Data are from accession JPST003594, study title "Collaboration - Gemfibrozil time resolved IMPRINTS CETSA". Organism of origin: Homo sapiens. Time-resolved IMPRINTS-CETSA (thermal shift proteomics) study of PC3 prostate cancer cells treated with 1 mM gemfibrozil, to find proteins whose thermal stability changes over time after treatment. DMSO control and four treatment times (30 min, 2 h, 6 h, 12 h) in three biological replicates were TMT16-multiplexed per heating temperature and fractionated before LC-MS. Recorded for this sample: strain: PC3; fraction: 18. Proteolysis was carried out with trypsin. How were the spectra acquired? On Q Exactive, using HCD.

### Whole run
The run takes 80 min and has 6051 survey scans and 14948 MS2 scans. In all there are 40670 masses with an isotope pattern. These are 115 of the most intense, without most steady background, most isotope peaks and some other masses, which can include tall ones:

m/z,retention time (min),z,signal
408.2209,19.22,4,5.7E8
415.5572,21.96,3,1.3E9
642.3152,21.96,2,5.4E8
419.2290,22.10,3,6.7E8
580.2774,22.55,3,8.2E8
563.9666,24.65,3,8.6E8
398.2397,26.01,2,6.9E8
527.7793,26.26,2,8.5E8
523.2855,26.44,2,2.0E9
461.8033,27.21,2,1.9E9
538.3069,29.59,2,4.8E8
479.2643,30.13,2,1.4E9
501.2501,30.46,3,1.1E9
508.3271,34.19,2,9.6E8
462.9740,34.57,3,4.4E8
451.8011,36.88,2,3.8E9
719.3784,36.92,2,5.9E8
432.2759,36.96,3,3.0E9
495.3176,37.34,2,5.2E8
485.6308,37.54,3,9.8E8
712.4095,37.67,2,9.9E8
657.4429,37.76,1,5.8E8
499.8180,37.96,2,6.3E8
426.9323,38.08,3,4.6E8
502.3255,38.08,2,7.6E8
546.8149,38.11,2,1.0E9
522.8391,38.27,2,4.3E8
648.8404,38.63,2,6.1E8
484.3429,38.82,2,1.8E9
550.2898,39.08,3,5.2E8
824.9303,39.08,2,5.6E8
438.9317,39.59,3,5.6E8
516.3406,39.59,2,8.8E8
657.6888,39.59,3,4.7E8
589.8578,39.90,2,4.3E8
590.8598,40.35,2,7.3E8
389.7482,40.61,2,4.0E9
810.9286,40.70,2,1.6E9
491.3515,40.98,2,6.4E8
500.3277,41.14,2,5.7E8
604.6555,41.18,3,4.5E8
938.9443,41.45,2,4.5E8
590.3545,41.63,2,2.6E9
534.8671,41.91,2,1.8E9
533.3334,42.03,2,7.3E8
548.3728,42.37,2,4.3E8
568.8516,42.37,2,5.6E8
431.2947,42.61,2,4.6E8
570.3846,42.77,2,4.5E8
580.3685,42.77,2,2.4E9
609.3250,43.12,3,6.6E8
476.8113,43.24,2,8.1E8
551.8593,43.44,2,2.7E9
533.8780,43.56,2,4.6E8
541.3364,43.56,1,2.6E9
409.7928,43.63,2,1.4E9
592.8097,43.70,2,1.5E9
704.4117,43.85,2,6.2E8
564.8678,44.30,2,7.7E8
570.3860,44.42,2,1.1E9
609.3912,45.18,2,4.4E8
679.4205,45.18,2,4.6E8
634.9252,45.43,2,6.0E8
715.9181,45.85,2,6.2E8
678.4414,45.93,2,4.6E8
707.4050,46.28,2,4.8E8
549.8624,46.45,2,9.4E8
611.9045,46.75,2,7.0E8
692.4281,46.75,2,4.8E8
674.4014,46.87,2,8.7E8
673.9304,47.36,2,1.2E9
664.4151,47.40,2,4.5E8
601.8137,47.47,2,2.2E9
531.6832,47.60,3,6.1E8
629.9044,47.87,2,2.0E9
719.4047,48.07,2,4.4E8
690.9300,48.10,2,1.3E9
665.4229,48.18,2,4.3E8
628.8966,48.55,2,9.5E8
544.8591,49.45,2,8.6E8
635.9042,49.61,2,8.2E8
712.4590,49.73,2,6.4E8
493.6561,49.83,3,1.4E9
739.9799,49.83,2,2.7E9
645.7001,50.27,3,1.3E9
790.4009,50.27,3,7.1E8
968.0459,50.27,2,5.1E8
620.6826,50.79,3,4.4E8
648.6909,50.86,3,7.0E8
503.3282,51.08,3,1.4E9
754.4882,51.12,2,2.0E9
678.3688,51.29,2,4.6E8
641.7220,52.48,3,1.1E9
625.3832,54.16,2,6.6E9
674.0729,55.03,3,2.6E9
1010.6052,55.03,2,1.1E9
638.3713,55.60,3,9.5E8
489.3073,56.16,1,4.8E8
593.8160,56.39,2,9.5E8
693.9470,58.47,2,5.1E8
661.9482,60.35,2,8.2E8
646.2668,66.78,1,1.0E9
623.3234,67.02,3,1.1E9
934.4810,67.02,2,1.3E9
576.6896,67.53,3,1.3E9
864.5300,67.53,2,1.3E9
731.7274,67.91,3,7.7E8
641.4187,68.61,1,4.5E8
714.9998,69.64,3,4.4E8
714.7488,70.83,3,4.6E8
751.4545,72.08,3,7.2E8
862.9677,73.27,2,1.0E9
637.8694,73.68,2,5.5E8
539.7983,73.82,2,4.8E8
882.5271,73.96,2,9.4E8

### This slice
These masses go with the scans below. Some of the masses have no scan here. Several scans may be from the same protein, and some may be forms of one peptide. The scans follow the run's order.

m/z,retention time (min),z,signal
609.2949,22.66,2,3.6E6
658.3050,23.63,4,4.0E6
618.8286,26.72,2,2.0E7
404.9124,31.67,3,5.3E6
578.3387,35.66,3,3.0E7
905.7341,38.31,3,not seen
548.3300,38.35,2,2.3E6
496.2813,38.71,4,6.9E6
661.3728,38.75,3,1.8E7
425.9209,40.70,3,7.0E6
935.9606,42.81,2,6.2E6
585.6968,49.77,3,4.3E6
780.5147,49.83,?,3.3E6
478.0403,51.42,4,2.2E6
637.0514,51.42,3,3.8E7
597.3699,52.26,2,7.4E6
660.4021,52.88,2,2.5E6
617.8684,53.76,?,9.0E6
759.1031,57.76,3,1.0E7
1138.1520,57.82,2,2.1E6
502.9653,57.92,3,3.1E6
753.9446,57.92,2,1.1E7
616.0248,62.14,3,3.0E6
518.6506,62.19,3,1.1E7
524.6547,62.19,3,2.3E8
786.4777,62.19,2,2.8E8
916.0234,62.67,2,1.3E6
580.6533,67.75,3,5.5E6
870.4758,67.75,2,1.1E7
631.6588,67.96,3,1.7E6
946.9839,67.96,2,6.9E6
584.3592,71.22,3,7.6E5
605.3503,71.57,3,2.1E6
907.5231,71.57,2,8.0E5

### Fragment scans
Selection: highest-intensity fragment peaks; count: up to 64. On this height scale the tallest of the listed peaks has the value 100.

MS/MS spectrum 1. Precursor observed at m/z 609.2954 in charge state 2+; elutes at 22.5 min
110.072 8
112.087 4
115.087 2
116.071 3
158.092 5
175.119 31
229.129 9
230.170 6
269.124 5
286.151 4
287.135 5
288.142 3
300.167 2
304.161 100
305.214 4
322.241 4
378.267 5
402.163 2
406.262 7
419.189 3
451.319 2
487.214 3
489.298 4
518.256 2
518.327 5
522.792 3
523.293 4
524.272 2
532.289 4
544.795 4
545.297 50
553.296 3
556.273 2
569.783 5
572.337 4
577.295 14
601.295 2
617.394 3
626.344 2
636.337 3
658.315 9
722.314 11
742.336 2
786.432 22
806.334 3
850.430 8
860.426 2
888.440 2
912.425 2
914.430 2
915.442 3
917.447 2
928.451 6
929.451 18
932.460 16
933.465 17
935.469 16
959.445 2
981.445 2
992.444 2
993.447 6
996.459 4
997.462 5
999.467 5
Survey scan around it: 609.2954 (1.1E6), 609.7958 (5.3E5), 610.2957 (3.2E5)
What each peak is:
175.119 y1 +R
304.161 y2 +E
419.189 y3 +D
518.256 y4 +V
406.262 b1 +[+304.2071]-T
553.296 b2 +M[+15.9949]
914.430 b5 +M[+15.9949]VD
158.092 y1-NH3
286.151 y2-H2O
287.135 y2-NH3
402.163 y3-NH3
601.295 y5-CH4SO
489.298 b2-CH4SO
636.337 b3-CH4SO
850.430 b5-CH4SO
378.267 a1
577.295 precursor-CH4SO²⁺
112.087 imm. R-NH3
305.214 tag ion
915.442 b5+i
Candidate peptides:
1. [+304.2071]-TM[+15.9949]M[+15.9949]VDER	99%
Protein: Ras-associated and pleckstrin homology domains-containing protein 1 (RAPH1, Q70E73)

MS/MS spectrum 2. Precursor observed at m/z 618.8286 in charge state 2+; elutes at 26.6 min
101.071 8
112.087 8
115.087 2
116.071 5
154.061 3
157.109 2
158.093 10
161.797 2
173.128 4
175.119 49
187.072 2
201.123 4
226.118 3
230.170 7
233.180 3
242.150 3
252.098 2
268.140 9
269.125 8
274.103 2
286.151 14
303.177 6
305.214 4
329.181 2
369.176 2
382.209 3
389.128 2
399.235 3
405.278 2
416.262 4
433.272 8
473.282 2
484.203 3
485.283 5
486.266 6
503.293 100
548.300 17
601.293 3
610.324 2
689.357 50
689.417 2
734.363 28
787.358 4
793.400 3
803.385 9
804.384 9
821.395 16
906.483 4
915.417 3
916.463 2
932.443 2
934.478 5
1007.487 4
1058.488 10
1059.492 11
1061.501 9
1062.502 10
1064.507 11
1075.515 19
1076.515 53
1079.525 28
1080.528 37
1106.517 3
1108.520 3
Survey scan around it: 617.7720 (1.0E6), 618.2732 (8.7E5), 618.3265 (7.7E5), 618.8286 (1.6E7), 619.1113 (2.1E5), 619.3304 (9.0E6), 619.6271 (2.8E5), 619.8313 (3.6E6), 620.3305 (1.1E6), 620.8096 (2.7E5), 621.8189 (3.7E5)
What each peak is:
175.119 y1 +R
303.177 y2 +Q
416.262 y3 +L
503.293 y4 +S
689.357 y6 +AD
804.384 y7 +D
433.272 b1 +[+304.2071]-Q
548.300 b2 +D
734.363 b4 +AD
821.395 b5 +S
934.478 b6 +L
157.109 y1-H2O
158.093 y1-NH3
286.151 y2-NH3
399.235 y3-NH3
485.283 y4-H2O
486.266 y4-NH3
601.293 y5-NH3
787.358 y7-NH3
803.385 b5-H2O
916.463 b6-H2O
405.278 a1
793.400 a5
906.483 a6
173.128 internal SL-CO
187.072 internal DA
201.123 internal SL
242.150 internal LQ
274.103 internal ADS
329.181 internal SLQ
389.128 internal DADS
101.071 imm. Q
112.087 imm. R-NH3
305.214 tag ion
Candidate peptides:
1. [+304.2071]-QDADSLQR	99%
Protein: Farnesyl pyrophosphate synthase (FDPS, P14324)

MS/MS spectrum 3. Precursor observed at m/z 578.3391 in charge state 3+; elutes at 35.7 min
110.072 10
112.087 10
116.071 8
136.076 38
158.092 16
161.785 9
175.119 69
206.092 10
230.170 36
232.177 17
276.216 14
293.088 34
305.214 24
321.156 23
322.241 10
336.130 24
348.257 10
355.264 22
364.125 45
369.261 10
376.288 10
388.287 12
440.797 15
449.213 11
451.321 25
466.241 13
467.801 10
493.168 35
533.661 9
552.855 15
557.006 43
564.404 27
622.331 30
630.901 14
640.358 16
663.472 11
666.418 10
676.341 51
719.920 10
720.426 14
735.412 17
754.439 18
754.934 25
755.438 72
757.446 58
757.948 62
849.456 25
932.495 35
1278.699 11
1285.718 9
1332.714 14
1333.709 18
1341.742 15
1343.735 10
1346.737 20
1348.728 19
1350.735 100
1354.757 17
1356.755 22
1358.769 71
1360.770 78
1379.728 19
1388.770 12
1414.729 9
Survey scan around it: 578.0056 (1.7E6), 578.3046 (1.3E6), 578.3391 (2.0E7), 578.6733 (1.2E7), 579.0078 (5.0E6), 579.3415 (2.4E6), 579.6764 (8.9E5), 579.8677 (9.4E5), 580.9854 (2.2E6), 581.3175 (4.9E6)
What each peak is:
175.119 y1 +R
466.241 y4 +GAY
622.331 y6 +GV
735.412 y7 +L
849.456 y8 +N
369.261 b1²⁺ +[+304.2071]-K[+304.2071]
158.092 y1-NH3
321.156 y2-NH3
449.213 y4-NH3
932.495 y9-CH4SO
557.006 precursor-CH4SO³⁺
112.087 imm. R-NH3
136.076 imm. Y
305.214 tag ion
Candidate peptides:
1. [+304.2071]-K[+304.2071]M[+15.9949]NLGVGAYR	99%
Protein: Aspartate aminotransferase, mitochondrial (GOT2, P00505)

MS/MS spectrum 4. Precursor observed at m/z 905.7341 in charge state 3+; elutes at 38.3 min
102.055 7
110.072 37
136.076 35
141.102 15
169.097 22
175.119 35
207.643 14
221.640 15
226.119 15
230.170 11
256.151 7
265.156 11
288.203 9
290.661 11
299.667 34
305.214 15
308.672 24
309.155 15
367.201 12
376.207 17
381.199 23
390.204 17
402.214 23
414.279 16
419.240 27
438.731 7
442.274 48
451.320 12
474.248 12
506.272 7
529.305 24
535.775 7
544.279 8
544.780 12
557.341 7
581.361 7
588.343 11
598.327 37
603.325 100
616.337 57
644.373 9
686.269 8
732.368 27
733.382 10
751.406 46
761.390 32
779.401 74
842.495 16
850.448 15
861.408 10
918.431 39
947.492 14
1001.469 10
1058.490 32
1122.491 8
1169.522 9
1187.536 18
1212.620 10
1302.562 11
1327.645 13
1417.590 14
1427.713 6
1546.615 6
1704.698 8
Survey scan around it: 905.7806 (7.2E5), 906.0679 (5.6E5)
What each peak is:
175.119 y1 +R
419.240 y3 +PF
506.272 y4 +S
603.325 y5 +P
732.368 y6 +E
861.408 y7 +E
918.431 y8 +G
1122.491 y10 +GM[+15.9949]
442.274 b1 +[+304.2071]-H
221.640 b1²⁺
529.305 b2 +S
265.156 b2²⁺
616.337 b3 +S
308.672 b3²⁺
779.401 b4 +Y
390.204 b4²⁺
438.731 b5²⁺ +P
947.492 b6 +A
474.248 b6²⁺
402.214 y3-NH3
1001.469 y9-CH4SO
1058.490 y10-CH4SO
1187.536 y11-CH4SO
1302.562 y12-CH4SO
1417.590 y13-CH4SO
1704.698 y16-CH4SO
256.151 b2-H2O²⁺
598.327 b3-H2O
299.667 b3-H2O²⁺
761.390 b4-H2O
381.199 b4-H2O²⁺
544.279 b8-H2O²⁺
414.279 a1
588.343 a3
751.406 a4
141.102 internal PA-CO
169.097 internal PA
226.119 internal PAG
102.055 imm. E
110.072 imm. H
136.076 imm. Y
305.214 tag ion
Candidate peptides:
1. [+304.2071]-HSSYPAGTEDDEGM[+15.9949]GEEPSPFR	99%
Protein: Bcl2-associated agonist of cell death (BAD, Q92934)

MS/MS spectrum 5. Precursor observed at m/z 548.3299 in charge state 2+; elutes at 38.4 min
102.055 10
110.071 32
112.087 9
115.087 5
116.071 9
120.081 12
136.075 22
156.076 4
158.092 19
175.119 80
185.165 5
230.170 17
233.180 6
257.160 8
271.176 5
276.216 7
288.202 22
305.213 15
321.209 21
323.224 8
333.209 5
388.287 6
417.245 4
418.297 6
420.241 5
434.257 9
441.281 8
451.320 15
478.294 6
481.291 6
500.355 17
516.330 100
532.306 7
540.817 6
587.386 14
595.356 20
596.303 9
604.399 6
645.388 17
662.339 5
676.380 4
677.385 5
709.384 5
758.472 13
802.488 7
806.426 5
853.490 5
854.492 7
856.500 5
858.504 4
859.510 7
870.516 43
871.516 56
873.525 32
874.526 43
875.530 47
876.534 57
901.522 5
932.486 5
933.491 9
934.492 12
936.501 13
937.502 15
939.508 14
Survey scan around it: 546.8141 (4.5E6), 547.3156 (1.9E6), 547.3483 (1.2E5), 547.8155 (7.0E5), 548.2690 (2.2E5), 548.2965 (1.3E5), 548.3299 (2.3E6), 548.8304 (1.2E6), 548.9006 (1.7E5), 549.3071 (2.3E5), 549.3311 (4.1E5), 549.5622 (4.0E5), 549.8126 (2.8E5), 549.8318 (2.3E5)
What each peak is:
175.119 y1 +R
500.355 y4 +LLV
587.386 y5 +S
596.303 b3 +[+304.2071]-GM[+15.9949]S
709.384 b4 +L
158.092 y1-NH3
257.160 y2-NH3
532.306 b3-CH4SO
645.388 b4-CH4SO
758.472 b5-CH4SO
516.330 precursor-CH4SO²⁺
112.087 imm. R-NH3
305.213 tag ion
Candidate peptides:
1. [+304.2071]-GM[+15.9949]SLLVR	99%
Protein: Serine/threonine-protein phosphatase 4 regulatory subunit 3A (PPP4R3A, Q6IN85) (or a close relative)

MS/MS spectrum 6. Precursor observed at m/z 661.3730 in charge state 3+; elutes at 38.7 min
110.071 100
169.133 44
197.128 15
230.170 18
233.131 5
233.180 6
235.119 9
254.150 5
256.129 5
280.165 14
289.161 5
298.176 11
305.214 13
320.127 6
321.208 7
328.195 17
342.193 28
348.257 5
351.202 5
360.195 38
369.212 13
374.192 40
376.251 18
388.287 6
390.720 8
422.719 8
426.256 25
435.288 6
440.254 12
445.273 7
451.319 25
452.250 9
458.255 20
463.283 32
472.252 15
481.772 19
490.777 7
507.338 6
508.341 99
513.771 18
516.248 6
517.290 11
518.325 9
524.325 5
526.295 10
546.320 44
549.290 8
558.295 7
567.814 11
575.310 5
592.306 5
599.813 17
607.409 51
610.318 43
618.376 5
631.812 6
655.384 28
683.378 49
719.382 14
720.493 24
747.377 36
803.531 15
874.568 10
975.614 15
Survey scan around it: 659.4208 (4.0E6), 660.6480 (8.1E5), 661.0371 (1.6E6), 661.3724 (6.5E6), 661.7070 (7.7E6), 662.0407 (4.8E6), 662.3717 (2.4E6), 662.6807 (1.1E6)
What each peak is:
451.319 y1 +K[+304.2071]
508.341 y2 +G
607.409 y3 +V
720.493 y4 +L
618.376 y9²⁺
376.251 b1 +[+304.2071]-A
463.283 b2 +S
610.318 b3 +M[+15.9949]
747.377 b4 +H
374.192 b4²⁺
422.719 b5²⁺ +P
472.252 b6²⁺ +V
558.295 b8²⁺ +TA
631.812 b9²⁺ +M[+15.9949]
803.531 y5-CH4SO
874.568 y6-CH4SO
975.614 y7-CH4SO
445.273 b2-H2O
546.320 b3-CH4SO
592.306 b3-H2O
683.378 b4-CH4SO
513.771 b7-H2O²⁺
549.290 b8-H2O²⁺
348.257 a1
435.288 a2
719.382 a4
169.133 internal PV-CO
197.128 internal PV
235.119 internal HP
280.165 internal PVT-H2O
298.176 internal PVT
320.127 internal TAM[+15.9949]
360.195 internal M[+15.9949]LV
369.212 internal PVTA
516.248 internal PVTAM[+15.9949]
110.071 imm. H
305.214 tag ion
Candidate peptides:
1. [+304.2071]-ASM[+15.9949]HPVTAM[+15.9949]LVGK[+304.2071]	99%
Protein: Leukotriene A-4 hydrolase (LTA4H, P09960)

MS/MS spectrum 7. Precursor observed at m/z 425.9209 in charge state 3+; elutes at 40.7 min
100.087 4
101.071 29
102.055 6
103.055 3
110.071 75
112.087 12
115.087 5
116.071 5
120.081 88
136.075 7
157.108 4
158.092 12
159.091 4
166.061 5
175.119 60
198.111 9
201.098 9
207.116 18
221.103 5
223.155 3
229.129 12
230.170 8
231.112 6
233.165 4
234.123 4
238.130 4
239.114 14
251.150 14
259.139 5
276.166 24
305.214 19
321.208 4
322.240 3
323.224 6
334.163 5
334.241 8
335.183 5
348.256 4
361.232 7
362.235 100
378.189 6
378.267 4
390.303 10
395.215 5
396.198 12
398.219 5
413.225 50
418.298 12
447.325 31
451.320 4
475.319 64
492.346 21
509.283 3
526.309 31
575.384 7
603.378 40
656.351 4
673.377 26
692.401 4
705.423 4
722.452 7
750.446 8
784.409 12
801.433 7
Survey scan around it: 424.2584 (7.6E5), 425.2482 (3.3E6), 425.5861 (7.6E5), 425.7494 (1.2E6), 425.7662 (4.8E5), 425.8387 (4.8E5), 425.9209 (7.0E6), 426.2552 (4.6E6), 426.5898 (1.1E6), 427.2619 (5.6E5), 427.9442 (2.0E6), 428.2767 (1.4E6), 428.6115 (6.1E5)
What each peak is:
175.119 y1 +R
276.166 y2 +T
413.225 y3 +H
207.116 y3²⁺
526.309 y4 +L
673.377 y5 +F
801.433 y6 +Q
362.235 b1 +[+304.2071]-G
475.319 b2 +L
603.378 b3 +Q
750.446 b4 +F
157.108 y1-H2O
158.092 y1-NH3
259.139 y2-NH3
395.215 y3-H2O
396.198 y3-NH3
198.111 y3-H2O²⁺
509.283 y4-NH3
656.351 y5-NH3
784.409 y6-NH3
334.241 a1
447.325 a2
575.384 a3
722.452 a4
221.103 internal HT-H2O
223.155 internal LH-CO
239.114 internal HT
251.150 internal LH
398.219 internal FLH
101.071 imm. Q
110.071 imm. H
112.087 imm. R-NH3
120.081 imm. F
305.214 tag ion
Candidate peptides:
1. [+304.2071]-GLQFLHTR	99%
Protein: Serine/threonine-protein kinase WNK1 (WNK1, Q9H4A3) (or a close relative)

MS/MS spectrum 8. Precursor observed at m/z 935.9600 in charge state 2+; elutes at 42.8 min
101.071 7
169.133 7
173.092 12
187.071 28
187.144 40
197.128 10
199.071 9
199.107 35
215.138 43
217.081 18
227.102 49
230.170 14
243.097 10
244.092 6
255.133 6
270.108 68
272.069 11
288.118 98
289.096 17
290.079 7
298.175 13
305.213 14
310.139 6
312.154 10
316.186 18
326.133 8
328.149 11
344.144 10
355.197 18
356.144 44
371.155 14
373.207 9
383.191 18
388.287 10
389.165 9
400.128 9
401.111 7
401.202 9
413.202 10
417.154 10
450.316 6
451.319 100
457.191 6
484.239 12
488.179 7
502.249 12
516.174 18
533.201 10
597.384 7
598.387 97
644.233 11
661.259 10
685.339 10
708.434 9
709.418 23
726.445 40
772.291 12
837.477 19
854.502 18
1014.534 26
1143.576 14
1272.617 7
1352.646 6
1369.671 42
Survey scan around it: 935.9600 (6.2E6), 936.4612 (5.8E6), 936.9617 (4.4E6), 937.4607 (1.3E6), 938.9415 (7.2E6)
What each peak is:
451.319 y1 +K[+304.2071]
598.387 y2 +F
726.445 y3 +Q
854.502 y4 +Q
1014.534 y5 +C[+57.0215]
1143.576 y6 +E
1272.617 y7 +E
1369.671 y8 +P
685.339 y8²⁺
187.071 b2 +AD
288.118 b3 +T
401.202 b4 +L
502.249 b5 +T
708.434 y3-H2O
709.418 y3-NH3
837.477 y4-NH3
1352.646 y8-NH3
270.108 b3-H2O
383.191 b4-H2O
484.239 b5-H2O
373.207 a4
187.144 internal TL-CO
197.128 internal TL-H2O
199.071 internal DT-H2O
199.107 internal TP
215.138 internal TL
217.081 internal DT
227.102 internal PE
272.069 internal EC[+57.0215]-H2O
289.096 internal C[+57.0215]Q
290.079 internal EC[+57.0215]
298.175 internal TLT-H2O
310.139 internal TPE-H2O
316.186 internal TLT
328.149 internal TPE
356.144 internal PEE
417.154 internal C[+57.0215]QQ
457.191 internal TPEE
516.174 internal PEEC[+57.0215]
644.233 internal PEEC[+57.0215]Q
772.291 internal PEEC[+57.0215]QQ
101.071 imm. Q
305.213 tag ion
Candidate peptides:
1. ADTLTPEEC[+57.0215]QQFK[+304.2071]	99%
Protein: Septin-7 (SEPTIN7, Q16181)

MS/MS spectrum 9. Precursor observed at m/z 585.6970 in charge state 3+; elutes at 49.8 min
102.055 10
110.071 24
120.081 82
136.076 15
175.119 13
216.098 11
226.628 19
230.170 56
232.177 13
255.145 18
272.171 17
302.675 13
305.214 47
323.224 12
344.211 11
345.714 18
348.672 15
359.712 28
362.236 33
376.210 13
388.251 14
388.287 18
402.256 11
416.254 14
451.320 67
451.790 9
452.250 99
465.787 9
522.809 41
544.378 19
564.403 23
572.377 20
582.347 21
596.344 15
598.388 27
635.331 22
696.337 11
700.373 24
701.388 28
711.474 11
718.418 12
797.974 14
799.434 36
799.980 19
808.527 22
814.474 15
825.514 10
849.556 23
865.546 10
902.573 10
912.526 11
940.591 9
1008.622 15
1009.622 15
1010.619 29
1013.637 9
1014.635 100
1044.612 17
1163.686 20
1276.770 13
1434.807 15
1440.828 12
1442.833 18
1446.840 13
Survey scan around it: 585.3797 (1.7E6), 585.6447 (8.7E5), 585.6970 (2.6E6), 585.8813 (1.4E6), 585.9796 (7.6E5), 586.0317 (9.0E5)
What each peak is:
451.320 y1 +K[+304.2071]
564.403 y2 +L
711.474 y3 +F
825.514 y4 +N
718.418 b3 +[+304.2071]-RQE
359.712 b3²⁺
416.254 b4²⁺ +L
465.787 b5²⁺ +V
1044.612 b6 +N
522.809 b6²⁺
596.344 b7²⁺ +F
701.388 b3-NH3
814.474 b4-NH3
102.055 imm. E
120.081 imm. F
305.214 tag ion
Candidate peptides:
1. [+304.2071]-RQELVNFLK[+304.2071]	99%
Protein: Serine/threonine-protein phosphatase 4 regulatory subunit 3A (PPP4R3A, Q6IN85)

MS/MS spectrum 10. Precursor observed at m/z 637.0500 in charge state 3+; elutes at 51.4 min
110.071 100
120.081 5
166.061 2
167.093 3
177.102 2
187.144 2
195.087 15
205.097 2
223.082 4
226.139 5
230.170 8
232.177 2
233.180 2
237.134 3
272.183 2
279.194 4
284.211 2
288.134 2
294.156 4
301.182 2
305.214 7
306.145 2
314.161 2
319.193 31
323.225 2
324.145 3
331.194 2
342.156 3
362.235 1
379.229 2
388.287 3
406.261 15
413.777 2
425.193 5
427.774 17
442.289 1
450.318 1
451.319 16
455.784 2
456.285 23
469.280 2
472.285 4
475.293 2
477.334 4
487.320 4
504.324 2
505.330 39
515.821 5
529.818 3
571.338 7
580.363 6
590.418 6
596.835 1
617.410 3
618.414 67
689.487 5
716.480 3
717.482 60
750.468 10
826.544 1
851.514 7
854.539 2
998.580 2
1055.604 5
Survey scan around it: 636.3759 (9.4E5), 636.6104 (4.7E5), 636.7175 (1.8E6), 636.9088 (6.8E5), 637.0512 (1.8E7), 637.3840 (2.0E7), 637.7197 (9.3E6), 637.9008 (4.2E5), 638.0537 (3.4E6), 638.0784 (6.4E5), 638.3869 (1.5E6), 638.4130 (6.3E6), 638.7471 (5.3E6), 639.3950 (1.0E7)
What each peak is:
451.319 y1 +K[+304.2071]
580.363 y2 +E
319.193 y3²⁺ +G
750.468 y4 +L
851.514 y5 +T
998.580 y6 +F
1055.604 y7 +G
596.835 y8²⁺ +H
406.261 b1 +[+304.2071]-T
505.330 b2 +V
618.414 b3 +I
717.482 b4 +V
854.539 b5 +H
427.774 b5²⁺
456.285 b6²⁺ +G
529.818 b7²⁺ +F
487.320 b2-H2O
571.338 b8-H2O²⁺
477.334 a2
590.418 a3
689.487 a4
826.544 a5
167.093 internal HG-CO
177.102 internal GF-CO
195.087 internal HG
205.097 internal GF
237.134 internal VH
288.134 internal GFT-H2O
294.156 internal VHG
306.145 internal GFT
342.156 internal HGF
110.071 imm. H
120.081 imm. F
305.214 tag ion
Candidate peptides:
1. [+304.2071]-TVIVHGFTLGEK[+304.2071]	99%
Protein: Isoleucine--tRNA ligase, mitochondrial (IARS2, Q9NSE4)

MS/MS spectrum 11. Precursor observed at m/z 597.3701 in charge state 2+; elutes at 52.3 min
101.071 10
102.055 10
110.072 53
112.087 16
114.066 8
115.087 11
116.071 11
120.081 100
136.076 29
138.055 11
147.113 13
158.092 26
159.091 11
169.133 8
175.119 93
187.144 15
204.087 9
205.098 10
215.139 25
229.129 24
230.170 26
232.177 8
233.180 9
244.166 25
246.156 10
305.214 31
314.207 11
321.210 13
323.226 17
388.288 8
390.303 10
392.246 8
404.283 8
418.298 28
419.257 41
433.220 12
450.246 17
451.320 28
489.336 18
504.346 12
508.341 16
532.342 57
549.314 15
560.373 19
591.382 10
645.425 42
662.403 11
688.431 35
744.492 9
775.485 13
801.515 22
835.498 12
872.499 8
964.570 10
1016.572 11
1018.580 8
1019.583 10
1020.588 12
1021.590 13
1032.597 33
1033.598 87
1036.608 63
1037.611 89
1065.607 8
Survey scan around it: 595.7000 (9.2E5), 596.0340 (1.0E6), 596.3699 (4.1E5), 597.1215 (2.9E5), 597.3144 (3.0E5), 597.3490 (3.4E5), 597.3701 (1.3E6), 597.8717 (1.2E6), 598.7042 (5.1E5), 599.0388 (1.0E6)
What each peak is:
175.119 y1 +R
246.156 y2 +A
450.246 y4 +GF
549.314 y5 +V
662.403 y6 +I
775.485 y7 +I
419.257 b1 +[+304.2071]-N
532.342 b2 +I
645.425 b3 +I
744.492 b4 +V
801.515 b5 +G
158.092 y1-NH3
229.129 y2-NH3
433.220 y4-NH3
504.346 a2
112.087 imm. R-NH3
120.081 imm. F
305.214 tag ion
Candidate peptides:
1. [+304.2071]-NIIVGFAR	99%
Protein: Propionyl-CoA carboxylase beta chain, mitochondrial (PCCB, P05166)

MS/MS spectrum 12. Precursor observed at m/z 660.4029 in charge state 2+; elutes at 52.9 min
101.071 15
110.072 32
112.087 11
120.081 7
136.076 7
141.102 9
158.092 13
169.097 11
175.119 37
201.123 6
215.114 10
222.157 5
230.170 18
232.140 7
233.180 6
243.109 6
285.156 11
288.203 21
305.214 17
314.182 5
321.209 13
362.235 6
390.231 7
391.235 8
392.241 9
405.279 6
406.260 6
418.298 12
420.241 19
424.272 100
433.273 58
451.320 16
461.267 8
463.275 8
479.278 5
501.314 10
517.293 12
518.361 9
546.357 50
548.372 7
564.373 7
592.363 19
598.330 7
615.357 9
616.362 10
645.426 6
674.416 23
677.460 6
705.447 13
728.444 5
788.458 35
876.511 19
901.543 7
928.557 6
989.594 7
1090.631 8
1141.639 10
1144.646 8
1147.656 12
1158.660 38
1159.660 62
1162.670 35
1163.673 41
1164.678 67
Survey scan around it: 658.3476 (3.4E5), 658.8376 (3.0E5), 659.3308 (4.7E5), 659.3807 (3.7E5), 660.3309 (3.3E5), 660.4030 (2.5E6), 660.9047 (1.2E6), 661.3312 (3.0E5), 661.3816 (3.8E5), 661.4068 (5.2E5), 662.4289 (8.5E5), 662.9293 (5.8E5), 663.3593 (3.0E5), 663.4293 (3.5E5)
What each peak is:
175.119 y1 +R
232.140 y2 +G
501.314 y5 +GLV
615.357 y6 +N
728.444 y7 +I
928.557 y9 +SL
479.278 b2 +[+304.2071]-SS
592.363 b3 +L
705.447 b4 +I
876.511 b6 +NG
989.594 b7 +L
158.092 y1-NH3
215.114 y2-NH3
314.182 y3-NH3
598.330 y6-NH3
461.267 b2-H2O
564.373 a3
112.087 imm. R-NH3
305.214 tag ion
Candidate peptides:
1. [+304.2071]-SSLINGLVGR	99%
Protein: Guanine nucleotide-binding protein-like 1 (GNL1, P36915)

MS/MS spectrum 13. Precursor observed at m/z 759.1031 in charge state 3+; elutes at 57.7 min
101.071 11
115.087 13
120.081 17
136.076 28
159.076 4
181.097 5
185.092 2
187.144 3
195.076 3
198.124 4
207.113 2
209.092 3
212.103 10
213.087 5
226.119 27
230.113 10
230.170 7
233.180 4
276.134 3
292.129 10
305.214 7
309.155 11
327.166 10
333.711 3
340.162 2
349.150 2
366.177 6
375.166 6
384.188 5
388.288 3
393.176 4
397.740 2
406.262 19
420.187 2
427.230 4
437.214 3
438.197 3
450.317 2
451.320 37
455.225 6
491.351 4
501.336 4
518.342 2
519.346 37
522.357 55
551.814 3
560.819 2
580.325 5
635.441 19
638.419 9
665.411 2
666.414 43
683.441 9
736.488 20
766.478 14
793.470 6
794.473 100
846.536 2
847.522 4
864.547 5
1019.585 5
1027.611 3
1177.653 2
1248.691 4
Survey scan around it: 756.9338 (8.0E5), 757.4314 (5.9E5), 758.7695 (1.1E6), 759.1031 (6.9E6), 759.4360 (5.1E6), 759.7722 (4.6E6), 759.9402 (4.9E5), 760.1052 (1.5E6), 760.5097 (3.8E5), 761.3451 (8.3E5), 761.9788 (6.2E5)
What each peak is:
451.320 y1 +K[+304.2071]
522.357 y2 +A
635.441 y3 +L
736.488 y4 +T
864.547 y5 +Q
1027.611 y6 +Y
406.262 b1 +[+304.2071]-T
519.346 b2 +L
666.414 b3 +F
794.473 b4 +Q
1019.585 b6 +PQ
1177.653 b8 +TG
1248.691 b9 +A
846.536 y5-H2O
847.522 y5-NH3
501.336 b2-H2O
491.351 a2
638.419 a3
766.478 a4
159.076 internal TG
198.124 internal QP-CO
212.103 internal QT-H2O
226.119 internal QP
230.113 internal QT
276.134 internal FQ
292.129 internal YQ
309.155 internal PQT-H2O
327.166 internal PQT
375.166 internal YQT-H2O
384.188 internal PQTG
393.176 internal YQT
420.187 internal GAYQ
455.225 internal QPQT
101.071 imm. Q
120.081 imm. F
136.076 imm. Y
305.214 tag ion
Candidate peptides:
1. [+304.2071]-TLFQPQTGAYQTLAK[+304.2071]	99%
Protein: Protein transport protein Sec24C (SEC24C, P53992)

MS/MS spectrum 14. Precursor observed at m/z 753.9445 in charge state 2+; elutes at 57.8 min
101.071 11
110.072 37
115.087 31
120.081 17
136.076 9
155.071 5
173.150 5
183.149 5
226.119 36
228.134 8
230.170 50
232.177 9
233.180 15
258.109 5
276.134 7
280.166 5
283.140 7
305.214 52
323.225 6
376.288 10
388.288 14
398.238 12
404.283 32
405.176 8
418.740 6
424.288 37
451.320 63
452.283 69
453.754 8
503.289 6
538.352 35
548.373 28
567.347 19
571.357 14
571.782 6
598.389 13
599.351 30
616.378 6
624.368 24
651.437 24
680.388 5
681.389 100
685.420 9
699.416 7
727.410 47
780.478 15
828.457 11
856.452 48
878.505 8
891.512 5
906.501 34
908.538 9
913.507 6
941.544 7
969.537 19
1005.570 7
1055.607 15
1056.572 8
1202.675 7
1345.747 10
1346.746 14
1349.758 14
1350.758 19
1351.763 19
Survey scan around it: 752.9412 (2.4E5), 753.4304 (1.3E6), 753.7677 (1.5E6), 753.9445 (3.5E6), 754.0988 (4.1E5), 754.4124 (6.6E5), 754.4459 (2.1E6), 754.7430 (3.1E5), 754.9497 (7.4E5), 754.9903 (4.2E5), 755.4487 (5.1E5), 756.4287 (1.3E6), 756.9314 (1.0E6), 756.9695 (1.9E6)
What each peak is:
451.320 y1 +K[+304.2071]
538.352 y2 +S
651.437 y3 +L
780.478 y4 +E
908.538 y5 +Q
1055.607 y6 +F
452.283 b1 +[+304.2071]-F
599.351 b2 +F
727.410 b3 +Q
856.452 b4 +E
969.537 b5 +L
1056.572 b6 +S
891.512 y5-NH3
424.288 a1
571.357 a2
699.416 a3
828.457 a4
941.544 a5
405.176 internal FQE
101.071 imm. Q
120.081 imm. F
305.214 tag ion
Candidate peptides:
1. [+304.2071]-FFQELSK[+304.2071]	99%
Protein: N-terminal kinase-like protein (SCYL1, Q96KG9)

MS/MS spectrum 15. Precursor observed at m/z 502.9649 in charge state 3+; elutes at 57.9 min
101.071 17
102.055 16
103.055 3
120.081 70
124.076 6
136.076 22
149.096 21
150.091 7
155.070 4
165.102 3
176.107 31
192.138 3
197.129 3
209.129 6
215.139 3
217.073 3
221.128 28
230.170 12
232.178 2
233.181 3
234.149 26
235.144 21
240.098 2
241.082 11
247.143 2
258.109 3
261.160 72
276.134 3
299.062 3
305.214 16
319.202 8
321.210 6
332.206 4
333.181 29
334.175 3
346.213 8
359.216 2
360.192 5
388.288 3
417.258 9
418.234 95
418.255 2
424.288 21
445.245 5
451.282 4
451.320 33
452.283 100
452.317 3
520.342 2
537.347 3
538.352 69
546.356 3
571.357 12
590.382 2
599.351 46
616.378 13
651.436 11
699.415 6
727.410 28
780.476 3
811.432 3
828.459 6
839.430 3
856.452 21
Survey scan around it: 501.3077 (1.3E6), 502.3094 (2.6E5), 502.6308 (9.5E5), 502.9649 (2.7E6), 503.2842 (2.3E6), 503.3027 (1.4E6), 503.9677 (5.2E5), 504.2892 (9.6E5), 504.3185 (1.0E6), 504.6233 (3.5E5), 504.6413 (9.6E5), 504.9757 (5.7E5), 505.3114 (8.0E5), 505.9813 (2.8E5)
The same neutral mass as scan 14, at another charge and at about the same time. The peaks in common include that scan's b1, b2, b3, b4, y1, y2, y3 and y4.
What each peak is:
451.320 y1 +K[+304.2071]
538.352 y2 +S
651.436 y3 +L
780.476 y4 +E
452.283 b1 +[+304.2071]-F
599.351 b2 +F
727.410 b3 +Q
856.452 b4 +E
520.342 y2-H2O
839.430 b4-NH3
424.288 a1
571.357 a2
699.415 a3
828.459 a4
240.098 internal QE-H2O
258.109 internal QE
276.134 internal FQ
101.071 imm. Q
102.055 imm. E
120.081 imm. F
305.214 tag ion
Candidate peptides:
1. [+304.2071]-FFQELSK[+304.2071]	99%
Protein: N-terminal kinase-like protein (SCYL1, Q96KG9)

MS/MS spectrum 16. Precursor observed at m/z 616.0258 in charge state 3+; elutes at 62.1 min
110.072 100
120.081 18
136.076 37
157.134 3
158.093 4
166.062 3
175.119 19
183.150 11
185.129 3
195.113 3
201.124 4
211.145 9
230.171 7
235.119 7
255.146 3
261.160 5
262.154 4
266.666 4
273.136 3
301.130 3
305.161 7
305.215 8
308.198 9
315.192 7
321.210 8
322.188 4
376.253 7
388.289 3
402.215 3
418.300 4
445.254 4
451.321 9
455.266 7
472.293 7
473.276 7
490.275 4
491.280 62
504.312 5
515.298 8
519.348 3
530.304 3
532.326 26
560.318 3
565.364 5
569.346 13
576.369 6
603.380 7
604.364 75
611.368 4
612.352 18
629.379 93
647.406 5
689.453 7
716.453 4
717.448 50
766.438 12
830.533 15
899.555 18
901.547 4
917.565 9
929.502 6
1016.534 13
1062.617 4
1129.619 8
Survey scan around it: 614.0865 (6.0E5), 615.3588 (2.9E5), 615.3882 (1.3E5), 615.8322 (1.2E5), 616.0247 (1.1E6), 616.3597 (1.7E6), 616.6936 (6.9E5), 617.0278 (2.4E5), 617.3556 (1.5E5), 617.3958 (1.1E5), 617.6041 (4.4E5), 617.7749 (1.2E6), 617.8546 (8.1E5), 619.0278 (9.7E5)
What each peak is:
175.119 y1 +R
322.188 y2 +F
532.326 y4 +PI
266.666 y4²⁺
629.379 y5 +P
315.192 y5²⁺
766.438 y6 +H
929.502 y7 +Y
1016.534 y8 +S
1129.619 y9 +L
376.253 b1 +[+304.2071]-A
491.280 b2 +D
604.364 b3 +L
717.448 b4 +I
830.533 b5 +L
917.565 b6 +S
158.093 y1-NH3
305.161 y2-NH3
515.298 y4-NH3
612.352 y5-NH3
899.555 b6-H2O
1062.617 b7-H2O
576.369 a3
689.453 a4
183.150 internal PI-CO
195.113 internal PP
201.124 internal LS
211.145 internal PI
235.119 internal HP
261.160 internal IF
273.136 internal YH-CO
301.130 internal YH
308.198 internal PPI
445.254 internal HPPI
455.266 internal PPIF
110.072 imm. H
120.081 imm. F
136.076 imm. Y
305.215 tag ion
Candidate peptides:
1. [+304.2071]-ADLILSYHPPIFR	99%
Protein: NIF3-like protein 1 (NIF3L1, Q9GZT8)

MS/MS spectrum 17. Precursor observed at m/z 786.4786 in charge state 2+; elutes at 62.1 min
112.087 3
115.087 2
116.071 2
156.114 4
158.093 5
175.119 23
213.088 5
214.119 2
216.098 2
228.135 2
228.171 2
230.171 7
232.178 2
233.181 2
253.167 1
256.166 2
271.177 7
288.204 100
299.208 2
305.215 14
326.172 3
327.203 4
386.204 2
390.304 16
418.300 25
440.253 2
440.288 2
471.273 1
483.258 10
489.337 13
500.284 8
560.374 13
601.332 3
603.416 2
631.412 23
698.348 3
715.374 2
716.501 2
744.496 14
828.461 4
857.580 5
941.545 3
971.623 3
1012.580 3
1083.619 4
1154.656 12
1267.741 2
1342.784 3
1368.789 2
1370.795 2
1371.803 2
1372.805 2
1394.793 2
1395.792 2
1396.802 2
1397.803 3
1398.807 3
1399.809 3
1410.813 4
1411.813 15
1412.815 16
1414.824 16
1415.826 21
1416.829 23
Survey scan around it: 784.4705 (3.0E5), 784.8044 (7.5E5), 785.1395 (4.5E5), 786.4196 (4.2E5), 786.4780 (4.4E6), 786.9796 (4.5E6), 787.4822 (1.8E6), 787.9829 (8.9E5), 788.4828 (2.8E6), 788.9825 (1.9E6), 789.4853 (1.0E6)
What each peak is:
175.119 y1 +R
288.204 y2 +L
500.284 y4 +PD
601.332 y5 +T
715.374 y6 +N
828.461 y7 +L
941.545 y8 +I
471.273 y8²⁺
1012.580 y9 +A
1083.619 y10 +A
1154.656 y11 +A
418.300 b1 +[+304.2071]-I
489.337 b2 +A
560.374 b3 +A
631.412 b4 +A
744.496 b5 +I
857.580 b6 +L
971.623 b7 +N
158.093 y1-NH3
271.177 y2-NH3
386.204 y3-NH3
483.258 y4-NH3
698.348 y6-NH3
390.304 a1
603.416 a4
716.501 a5
213.088 internal PD
214.119 internal AAA
216.098 internal NT
228.135 internal LN
256.166 internal AAI
326.172 internal PDL
327.203 internal AAAI
112.087 imm. R-NH3
305.215 tag ion
Candidate peptides:
1. [+304.2071]-IAAAILNTPDLR	99%
Protein: Aspartate aminotransferase, mitochondrial (GOT2, P00505)

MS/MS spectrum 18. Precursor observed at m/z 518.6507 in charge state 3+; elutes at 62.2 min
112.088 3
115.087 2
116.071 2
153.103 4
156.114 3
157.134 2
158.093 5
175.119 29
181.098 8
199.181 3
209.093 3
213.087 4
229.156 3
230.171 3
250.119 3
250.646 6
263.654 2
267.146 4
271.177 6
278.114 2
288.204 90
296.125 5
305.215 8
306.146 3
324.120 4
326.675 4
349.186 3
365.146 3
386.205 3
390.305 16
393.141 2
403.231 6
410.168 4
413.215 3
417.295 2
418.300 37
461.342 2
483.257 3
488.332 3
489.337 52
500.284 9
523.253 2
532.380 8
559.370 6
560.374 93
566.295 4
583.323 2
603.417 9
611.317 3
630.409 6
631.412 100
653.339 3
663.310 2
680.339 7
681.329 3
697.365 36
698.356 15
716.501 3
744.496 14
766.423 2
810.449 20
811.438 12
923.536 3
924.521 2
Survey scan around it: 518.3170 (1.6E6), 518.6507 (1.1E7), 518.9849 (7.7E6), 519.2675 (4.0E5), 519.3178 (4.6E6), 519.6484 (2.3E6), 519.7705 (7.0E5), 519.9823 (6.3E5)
Compared with scan 17, this peptide measures about 18.01 Da lighter. Shared peaks include that scan's b1, b2, b3, b4, b5, y1, y2 and y4. Shifted by that mass: that scan's y5 to 583.323, y6 to 697.365, y7 to 810.449, y8 to 923.536.
What each peak is:
175.119 y1 +R
288.204 y2 +L
403.231 y3 +D
500.284 y4 +P
250.646 y4²⁺
583.323 y5 +T[-18.0106]
697.365 y6 +N
349.186 y6²⁺
810.449 y7 +L
923.536 y8 +I
418.300 b1 +[+304.2071]-I
489.337 b2 +A
560.374 b3 +A
631.412 b4 +A
744.496 b5 +I
158.093 y1-NH3
271.177 y2-NH3
386.205 y3-NH3
483.257 y4-NH3
566.295 y5-NH3
680.339 y6-NH3
390.305 a1
461.342 a2
532.380 a3
603.417 a4
716.501 a5
153.103 internal T[-18.0106]P-CO
181.098 internal T[-18.0106]P
213.087 internal PD
278.114 internal T[-18.0106]PD-H2O
296.125 internal T[-18.0106]PD
410.168 internal NT[-18.0106]PD
112.088 imm. R-NH3
305.215 tag ion
Candidate peptides:
1. [+304.2071]-IAAAILNT[-18.0106]PDLR	90%
Protein: Aspartate aminotransferase, mitochondrial (GOT2, P00505)

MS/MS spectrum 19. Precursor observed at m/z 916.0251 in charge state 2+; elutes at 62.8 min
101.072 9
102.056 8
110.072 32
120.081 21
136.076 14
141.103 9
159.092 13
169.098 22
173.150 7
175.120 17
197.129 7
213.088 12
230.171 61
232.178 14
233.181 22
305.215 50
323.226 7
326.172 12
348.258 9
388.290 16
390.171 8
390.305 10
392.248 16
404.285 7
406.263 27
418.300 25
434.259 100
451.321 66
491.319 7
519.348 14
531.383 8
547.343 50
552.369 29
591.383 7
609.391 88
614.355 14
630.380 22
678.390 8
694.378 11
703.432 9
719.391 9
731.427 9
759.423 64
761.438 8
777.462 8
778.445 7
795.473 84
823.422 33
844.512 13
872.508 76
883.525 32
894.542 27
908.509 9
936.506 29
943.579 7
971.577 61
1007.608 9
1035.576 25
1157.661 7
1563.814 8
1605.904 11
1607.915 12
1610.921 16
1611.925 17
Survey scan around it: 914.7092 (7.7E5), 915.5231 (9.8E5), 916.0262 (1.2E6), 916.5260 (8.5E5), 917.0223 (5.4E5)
What each peak is:
451.321 y1 +K[+304.2071]
552.369 y2 +T
609.391 y3 +G
795.473 y4 +W
894.542 y5 +V
434.259 b1 +[+304.2071]-E
547.343 b2 +L
694.378 b3 +M[+15.9949]
823.422 b4 +E
936.506 b5 +L
1035.576 b6 +V
591.383 y3-H2O
777.462 y4-H2O
778.445 y4-NH3
630.380 b3-CH4SO
759.423 b4-CH4SO
872.508 b5-CH4SO
971.577 b6-CH4SO
1157.661 b7-CH4SO
406.263 a1
519.348 a2
908.509 a5
883.525 precursor-CH4SO²⁺
390.171 internal LM[+15.9949]E
102.056 imm. E
159.092 imm. W
305.215 tag ion
Candidate peptides:
1. [+304.2071]-ELM[+15.9949]ELVWGTK[+304.2071] selected as M+1	99%
Protein: Ubiquitin carboxyl-terminal hydrolase MINDY-3 (MINDY3, Q9H8M7)

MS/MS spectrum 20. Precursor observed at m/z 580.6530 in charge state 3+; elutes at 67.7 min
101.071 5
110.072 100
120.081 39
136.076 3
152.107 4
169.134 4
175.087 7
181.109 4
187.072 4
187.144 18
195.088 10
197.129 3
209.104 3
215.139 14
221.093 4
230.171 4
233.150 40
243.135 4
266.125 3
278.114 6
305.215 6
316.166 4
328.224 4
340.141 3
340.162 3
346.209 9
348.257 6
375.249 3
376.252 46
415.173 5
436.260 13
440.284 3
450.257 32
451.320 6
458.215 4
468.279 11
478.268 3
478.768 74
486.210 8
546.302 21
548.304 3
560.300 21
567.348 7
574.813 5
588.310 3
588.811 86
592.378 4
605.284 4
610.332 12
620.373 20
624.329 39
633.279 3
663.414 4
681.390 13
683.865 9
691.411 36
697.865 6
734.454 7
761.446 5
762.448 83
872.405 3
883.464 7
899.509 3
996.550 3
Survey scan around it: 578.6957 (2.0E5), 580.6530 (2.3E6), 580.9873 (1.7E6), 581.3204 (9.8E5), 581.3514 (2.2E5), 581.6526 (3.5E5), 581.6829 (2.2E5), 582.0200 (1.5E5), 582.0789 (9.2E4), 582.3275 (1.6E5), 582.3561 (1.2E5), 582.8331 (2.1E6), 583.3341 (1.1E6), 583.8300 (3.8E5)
What each peak is:
233.150 y2 +TL
376.252 b1 +[+304.2071]-A
620.373 b3 +PF
691.411 b4 +A
762.448 b5 +A
899.509 b6 +H
450.257 b6²⁺
478.768 b7²⁺ +G
560.300 b8²⁺ +Y
588.811 b9²⁺ +G
624.329 b10²⁺ +A
697.865 b11²⁺ +F
215.139 y2-H2O
328.224 y3-H2O
348.257 a1
592.378 a3
663.414 a4
734.454 a5
181.109 internal AH-CO
195.088 internal HG
209.104 internal AH
221.093 internal GY
266.125 internal AHG
278.114 internal GYG
316.166 internal PFA
415.173 internal HGYG
110.072 imm. H
120.081 imm. F
136.076 imm. Y
305.215 tag ion
Candidate peptides:
1. [+304.2071]-APFAAHGYGAFLTL	99%
Protein: Proteasome subunit beta type-2 (PSMB2, P49721)

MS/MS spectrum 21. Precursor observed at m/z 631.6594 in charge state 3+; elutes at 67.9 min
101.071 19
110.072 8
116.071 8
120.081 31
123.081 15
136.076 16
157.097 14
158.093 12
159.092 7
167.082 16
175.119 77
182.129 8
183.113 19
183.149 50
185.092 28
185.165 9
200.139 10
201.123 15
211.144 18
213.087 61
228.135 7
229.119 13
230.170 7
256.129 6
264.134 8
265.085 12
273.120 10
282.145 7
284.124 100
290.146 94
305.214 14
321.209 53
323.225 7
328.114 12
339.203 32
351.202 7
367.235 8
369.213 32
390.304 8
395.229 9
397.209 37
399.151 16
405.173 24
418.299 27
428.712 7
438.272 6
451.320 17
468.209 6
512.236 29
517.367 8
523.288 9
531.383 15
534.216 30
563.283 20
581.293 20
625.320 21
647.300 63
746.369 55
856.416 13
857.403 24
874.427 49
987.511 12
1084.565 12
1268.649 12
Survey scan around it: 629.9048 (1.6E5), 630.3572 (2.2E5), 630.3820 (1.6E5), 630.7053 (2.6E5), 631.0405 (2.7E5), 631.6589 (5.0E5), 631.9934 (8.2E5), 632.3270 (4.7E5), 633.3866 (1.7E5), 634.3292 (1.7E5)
What each peak is:
175.119 y1 +R
290.146 y2 +D
405.173 y3 +D
534.216 y4 +E
647.300 y5 +I
746.369 y6 +V
874.427 y7 +Q
987.511 y8 +I
1084.565 y9 +P
1268.649 y11 +PS
229.119 b2 +LD
512.236 b5 +PDA
625.320 b6 +I
158.093 y1-NH3
273.120 y2-NH3
856.416 y7-H2O
857.403 y7-NH3
428.712 y7-H2O²⁺
201.123 a2
157.097 internal PS-CO
167.082 internal PS-H2O
183.149 internal IP-CO
185.092 internal PS
200.139 internal QV-CO
211.144 internal IP
213.087 internal DP
228.135 internal QV
264.134 internal PSP-H2O
282.145 internal PSP
284.124 internal PDA
328.114 internal DPD
339.203 internal PIQ
369.213 internal AIPS
395.229 internal IPSP
397.209 internal PDAI
399.151 internal DPDA
438.272 internal PIQV
523.288 internal PSPIQ
581.293 internal PDAIPS
101.071 imm. Q
Candidate peptides:
1. LDPDAIPSPIQVIEDDR	99%
Protein: Protein transport protein Sec24C (SEC24C, P53992)

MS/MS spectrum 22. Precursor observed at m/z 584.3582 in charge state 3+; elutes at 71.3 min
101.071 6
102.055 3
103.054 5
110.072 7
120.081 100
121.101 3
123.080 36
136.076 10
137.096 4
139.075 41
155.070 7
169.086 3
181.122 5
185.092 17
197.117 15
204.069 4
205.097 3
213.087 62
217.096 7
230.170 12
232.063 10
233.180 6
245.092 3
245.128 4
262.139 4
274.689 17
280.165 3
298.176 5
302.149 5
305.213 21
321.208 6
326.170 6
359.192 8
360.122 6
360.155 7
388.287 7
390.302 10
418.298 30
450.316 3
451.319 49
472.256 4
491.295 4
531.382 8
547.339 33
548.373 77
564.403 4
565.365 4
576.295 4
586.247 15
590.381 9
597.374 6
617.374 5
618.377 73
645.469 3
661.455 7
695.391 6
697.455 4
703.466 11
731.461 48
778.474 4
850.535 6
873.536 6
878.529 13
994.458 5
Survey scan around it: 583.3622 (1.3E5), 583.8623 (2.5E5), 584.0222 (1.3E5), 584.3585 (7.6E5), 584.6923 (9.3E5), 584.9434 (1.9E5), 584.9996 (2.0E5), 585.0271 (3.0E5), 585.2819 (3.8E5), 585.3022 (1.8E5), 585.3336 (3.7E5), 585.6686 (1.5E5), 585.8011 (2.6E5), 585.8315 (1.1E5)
What each peak is:
451.319 y1 +K[+304.2071]
548.373 y2 +P
274.689 y2²⁺
661.455 y3 +L
873.536 y5 +PD
418.298 b1 +[+304.2071]-L
547.339 b2 +E
618.377 b3 +A
731.461 b4 +L
878.529 b5 +F
390.302 a1
590.381 a3
703.466 a4
850.535 a5
185.092 internal PD-CO
213.087 internal PD
245.128 internal FP
326.170 internal PDL
360.155 internal FPD
102.055 imm. E
120.081 imm. F
305.213 tag ion
Candidate peptides:
1. [+304.2071]-LEALFPDLPK[+304.2071]	99%
Protein: Exopolyphosphatase PRUNE1 (PRUNE1, Q86TP1)

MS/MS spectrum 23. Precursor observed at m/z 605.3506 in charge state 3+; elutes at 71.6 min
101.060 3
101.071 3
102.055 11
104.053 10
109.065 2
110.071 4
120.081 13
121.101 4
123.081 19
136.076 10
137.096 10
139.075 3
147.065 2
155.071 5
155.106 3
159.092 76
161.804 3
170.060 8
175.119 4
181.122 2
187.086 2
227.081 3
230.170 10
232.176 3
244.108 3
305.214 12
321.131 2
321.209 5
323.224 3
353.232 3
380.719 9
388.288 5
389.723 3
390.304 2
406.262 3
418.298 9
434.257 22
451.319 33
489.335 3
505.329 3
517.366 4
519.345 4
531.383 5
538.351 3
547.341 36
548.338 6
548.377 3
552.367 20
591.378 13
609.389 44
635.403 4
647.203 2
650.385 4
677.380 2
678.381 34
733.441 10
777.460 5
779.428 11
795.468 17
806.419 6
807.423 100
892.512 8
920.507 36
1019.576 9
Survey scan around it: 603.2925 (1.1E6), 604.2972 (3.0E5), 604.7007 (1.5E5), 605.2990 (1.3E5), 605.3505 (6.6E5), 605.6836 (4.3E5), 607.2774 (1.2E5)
What each peak is:
451.319 y1 +K[+304.2071]
552.367 y2 +T
609.389 y3 +G
795.468 y4 +W
434.257 b1 +[+304.2071]-E
547.341 b2 +L
678.381 b3 +M
807.423 b4 +E
920.507 b5 +L
1019.576 b6 +V
591.378 y3-H2O
777.460 y4-H2O
389.723 y4-NH3²⁺
406.262 a1
519.345 a2
650.385 a3
779.428 a4
892.512 a5
244.108 internal WG
102.055 imm. E
104.053 imm. M
159.092 imm. W
305.214 tag ion
Candidate peptides:
1. [+304.2071]-ELMELVWGTK[+304.2071]	99%
Protein: Ubiquitin carboxyl-terminal hydrolase MINDY-3 (MINDY3, Q9H8M7)

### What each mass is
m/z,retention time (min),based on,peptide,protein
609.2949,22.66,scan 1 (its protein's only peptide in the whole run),[+304.2071]-TM[+15.9949]M[+15.9949]VDER,RAPH1 (rests on one peptide)
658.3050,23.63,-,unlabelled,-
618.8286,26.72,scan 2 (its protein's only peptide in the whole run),[+304.2071]-QDADSLQR,FDPS (rests on one peptide)
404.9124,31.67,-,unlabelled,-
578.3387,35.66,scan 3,[+304.2071]-K[+304.2071]M[+15.9949]NLGVGAYR,GOT2
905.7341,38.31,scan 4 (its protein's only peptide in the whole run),[+304.2071]-HSSYPAGTEDDEGM[+15.9949]GEEPSPFR,BAD (rests on one peptide)
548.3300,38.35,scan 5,[+304.2071]-GM[+15.9949]SLLVR,PPP4R3A (or a close relative)
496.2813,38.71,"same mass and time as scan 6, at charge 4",[+304.2071]-ASM[+15.9949]HPVTAM[+15.9949]LVGK[+304.2071],LTA4H
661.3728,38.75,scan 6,[+304.2071]-ASM[+15.9949]HPVTAM[+15.9949]LVGK[+304.2071],LTA4H
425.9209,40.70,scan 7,[+304.2071]-GLQFLHTR,WNK1 (or a close relative)
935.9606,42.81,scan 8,ADTLTPEEC[+57.0215]QQFK[+304.2071],SEPTIN7
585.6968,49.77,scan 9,[+304.2071]-RQELVNFLK[+304.2071],PPP4R3A
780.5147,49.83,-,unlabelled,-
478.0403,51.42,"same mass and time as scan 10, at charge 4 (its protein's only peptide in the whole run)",[+304.2071]-TVIVHGFTLGEK[+304.2071],IARS2 (rests on one peptide)
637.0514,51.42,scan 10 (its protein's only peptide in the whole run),[+304.2071]-TVIVHGFTLGEK[+304.2071],IARS2 (rests on one peptide)
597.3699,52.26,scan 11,[+304.2071]-NIIVGFAR,PCCB
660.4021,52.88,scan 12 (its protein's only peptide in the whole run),[+304.2071]-SSLINGLVGR,GNL1 (rests on one peptide)
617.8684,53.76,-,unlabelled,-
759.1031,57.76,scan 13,[+304.2071]-TLFQPQTGAYQTLAK[+304.2071],SEC24C
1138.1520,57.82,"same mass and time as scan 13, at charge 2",[+304.2071]-TLFQPQTGAYQTLAK[+304.2071],SEC24C
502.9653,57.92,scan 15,[+304.2071]-FFQELSK[+304.2071],SCYL1
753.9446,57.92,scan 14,[+304.2071]-FFQELSK[+304.2071],SCYL1
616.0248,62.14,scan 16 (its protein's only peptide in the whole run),[+304.2071]-ADLILSYHPPIFR,NIF3L1 (rests on one peptide)
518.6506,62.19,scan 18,[+304.2071]-IAAAILNT[-18.0106]PDLR,GOT2
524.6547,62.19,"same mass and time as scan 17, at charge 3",[+304.2071]-IAAAILNTPDLR,GOT2
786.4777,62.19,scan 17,[+304.2071]-IAAAILNTPDLR,GOT2
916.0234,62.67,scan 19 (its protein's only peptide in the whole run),[+304.2071]-ELM[+15.9949]ELVWGTK[+304.2071] selected as M+1,MINDY3 (rests on one peptide)
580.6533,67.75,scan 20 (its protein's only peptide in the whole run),[+304.2071]-APFAAHGYGAFLTL,PSMB2 (rests on one peptide)
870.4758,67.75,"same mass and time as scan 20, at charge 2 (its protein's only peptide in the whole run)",[+304.2071]-APFAAHGYGAFLTL,PSMB2 (rests on one peptide)
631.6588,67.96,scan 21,LDPDAIPSPIQVIEDDR,SEC24C
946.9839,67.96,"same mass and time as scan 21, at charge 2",LDPDAIPSPIQVIEDDR,SEC24C
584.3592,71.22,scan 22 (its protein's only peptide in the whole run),[+304.2071]-LEALFPDLPK[+304.2071],PRUNE1 (rests on one peptide)
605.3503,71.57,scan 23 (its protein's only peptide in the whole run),[+304.2071]-ELMELVWGTK[+304.2071],MINDY3 (rests on one peptide)
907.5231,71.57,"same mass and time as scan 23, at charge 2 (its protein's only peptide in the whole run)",[+304.2071]-ELMELVWGTK[+304.2071],MINDY3 (rests on one peptide)

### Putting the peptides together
- Scans 3, 17 and 18: 2 peptides of Aspartate aminotransferase, mitochondrial (GOT2, P00505). These scans cover residues 59-68 and 326-337 of its 430 residues.
- Scans 5 and 9: 2 peptides of Serine/threonine-protein phosphatase 4 regulatory subunit 3A (PPP4R3A, Q6IN85). These scans cover residues 37-43 and 328-336 of its 833 residues. 1 of the peptides could also come from a close relative.
- Scans 13 and 21: 2 peptides of Protein transport protein Sec24C (SEC24C, P53992). These scans cover residues 321-337 and 671-685 of its 1094 residues.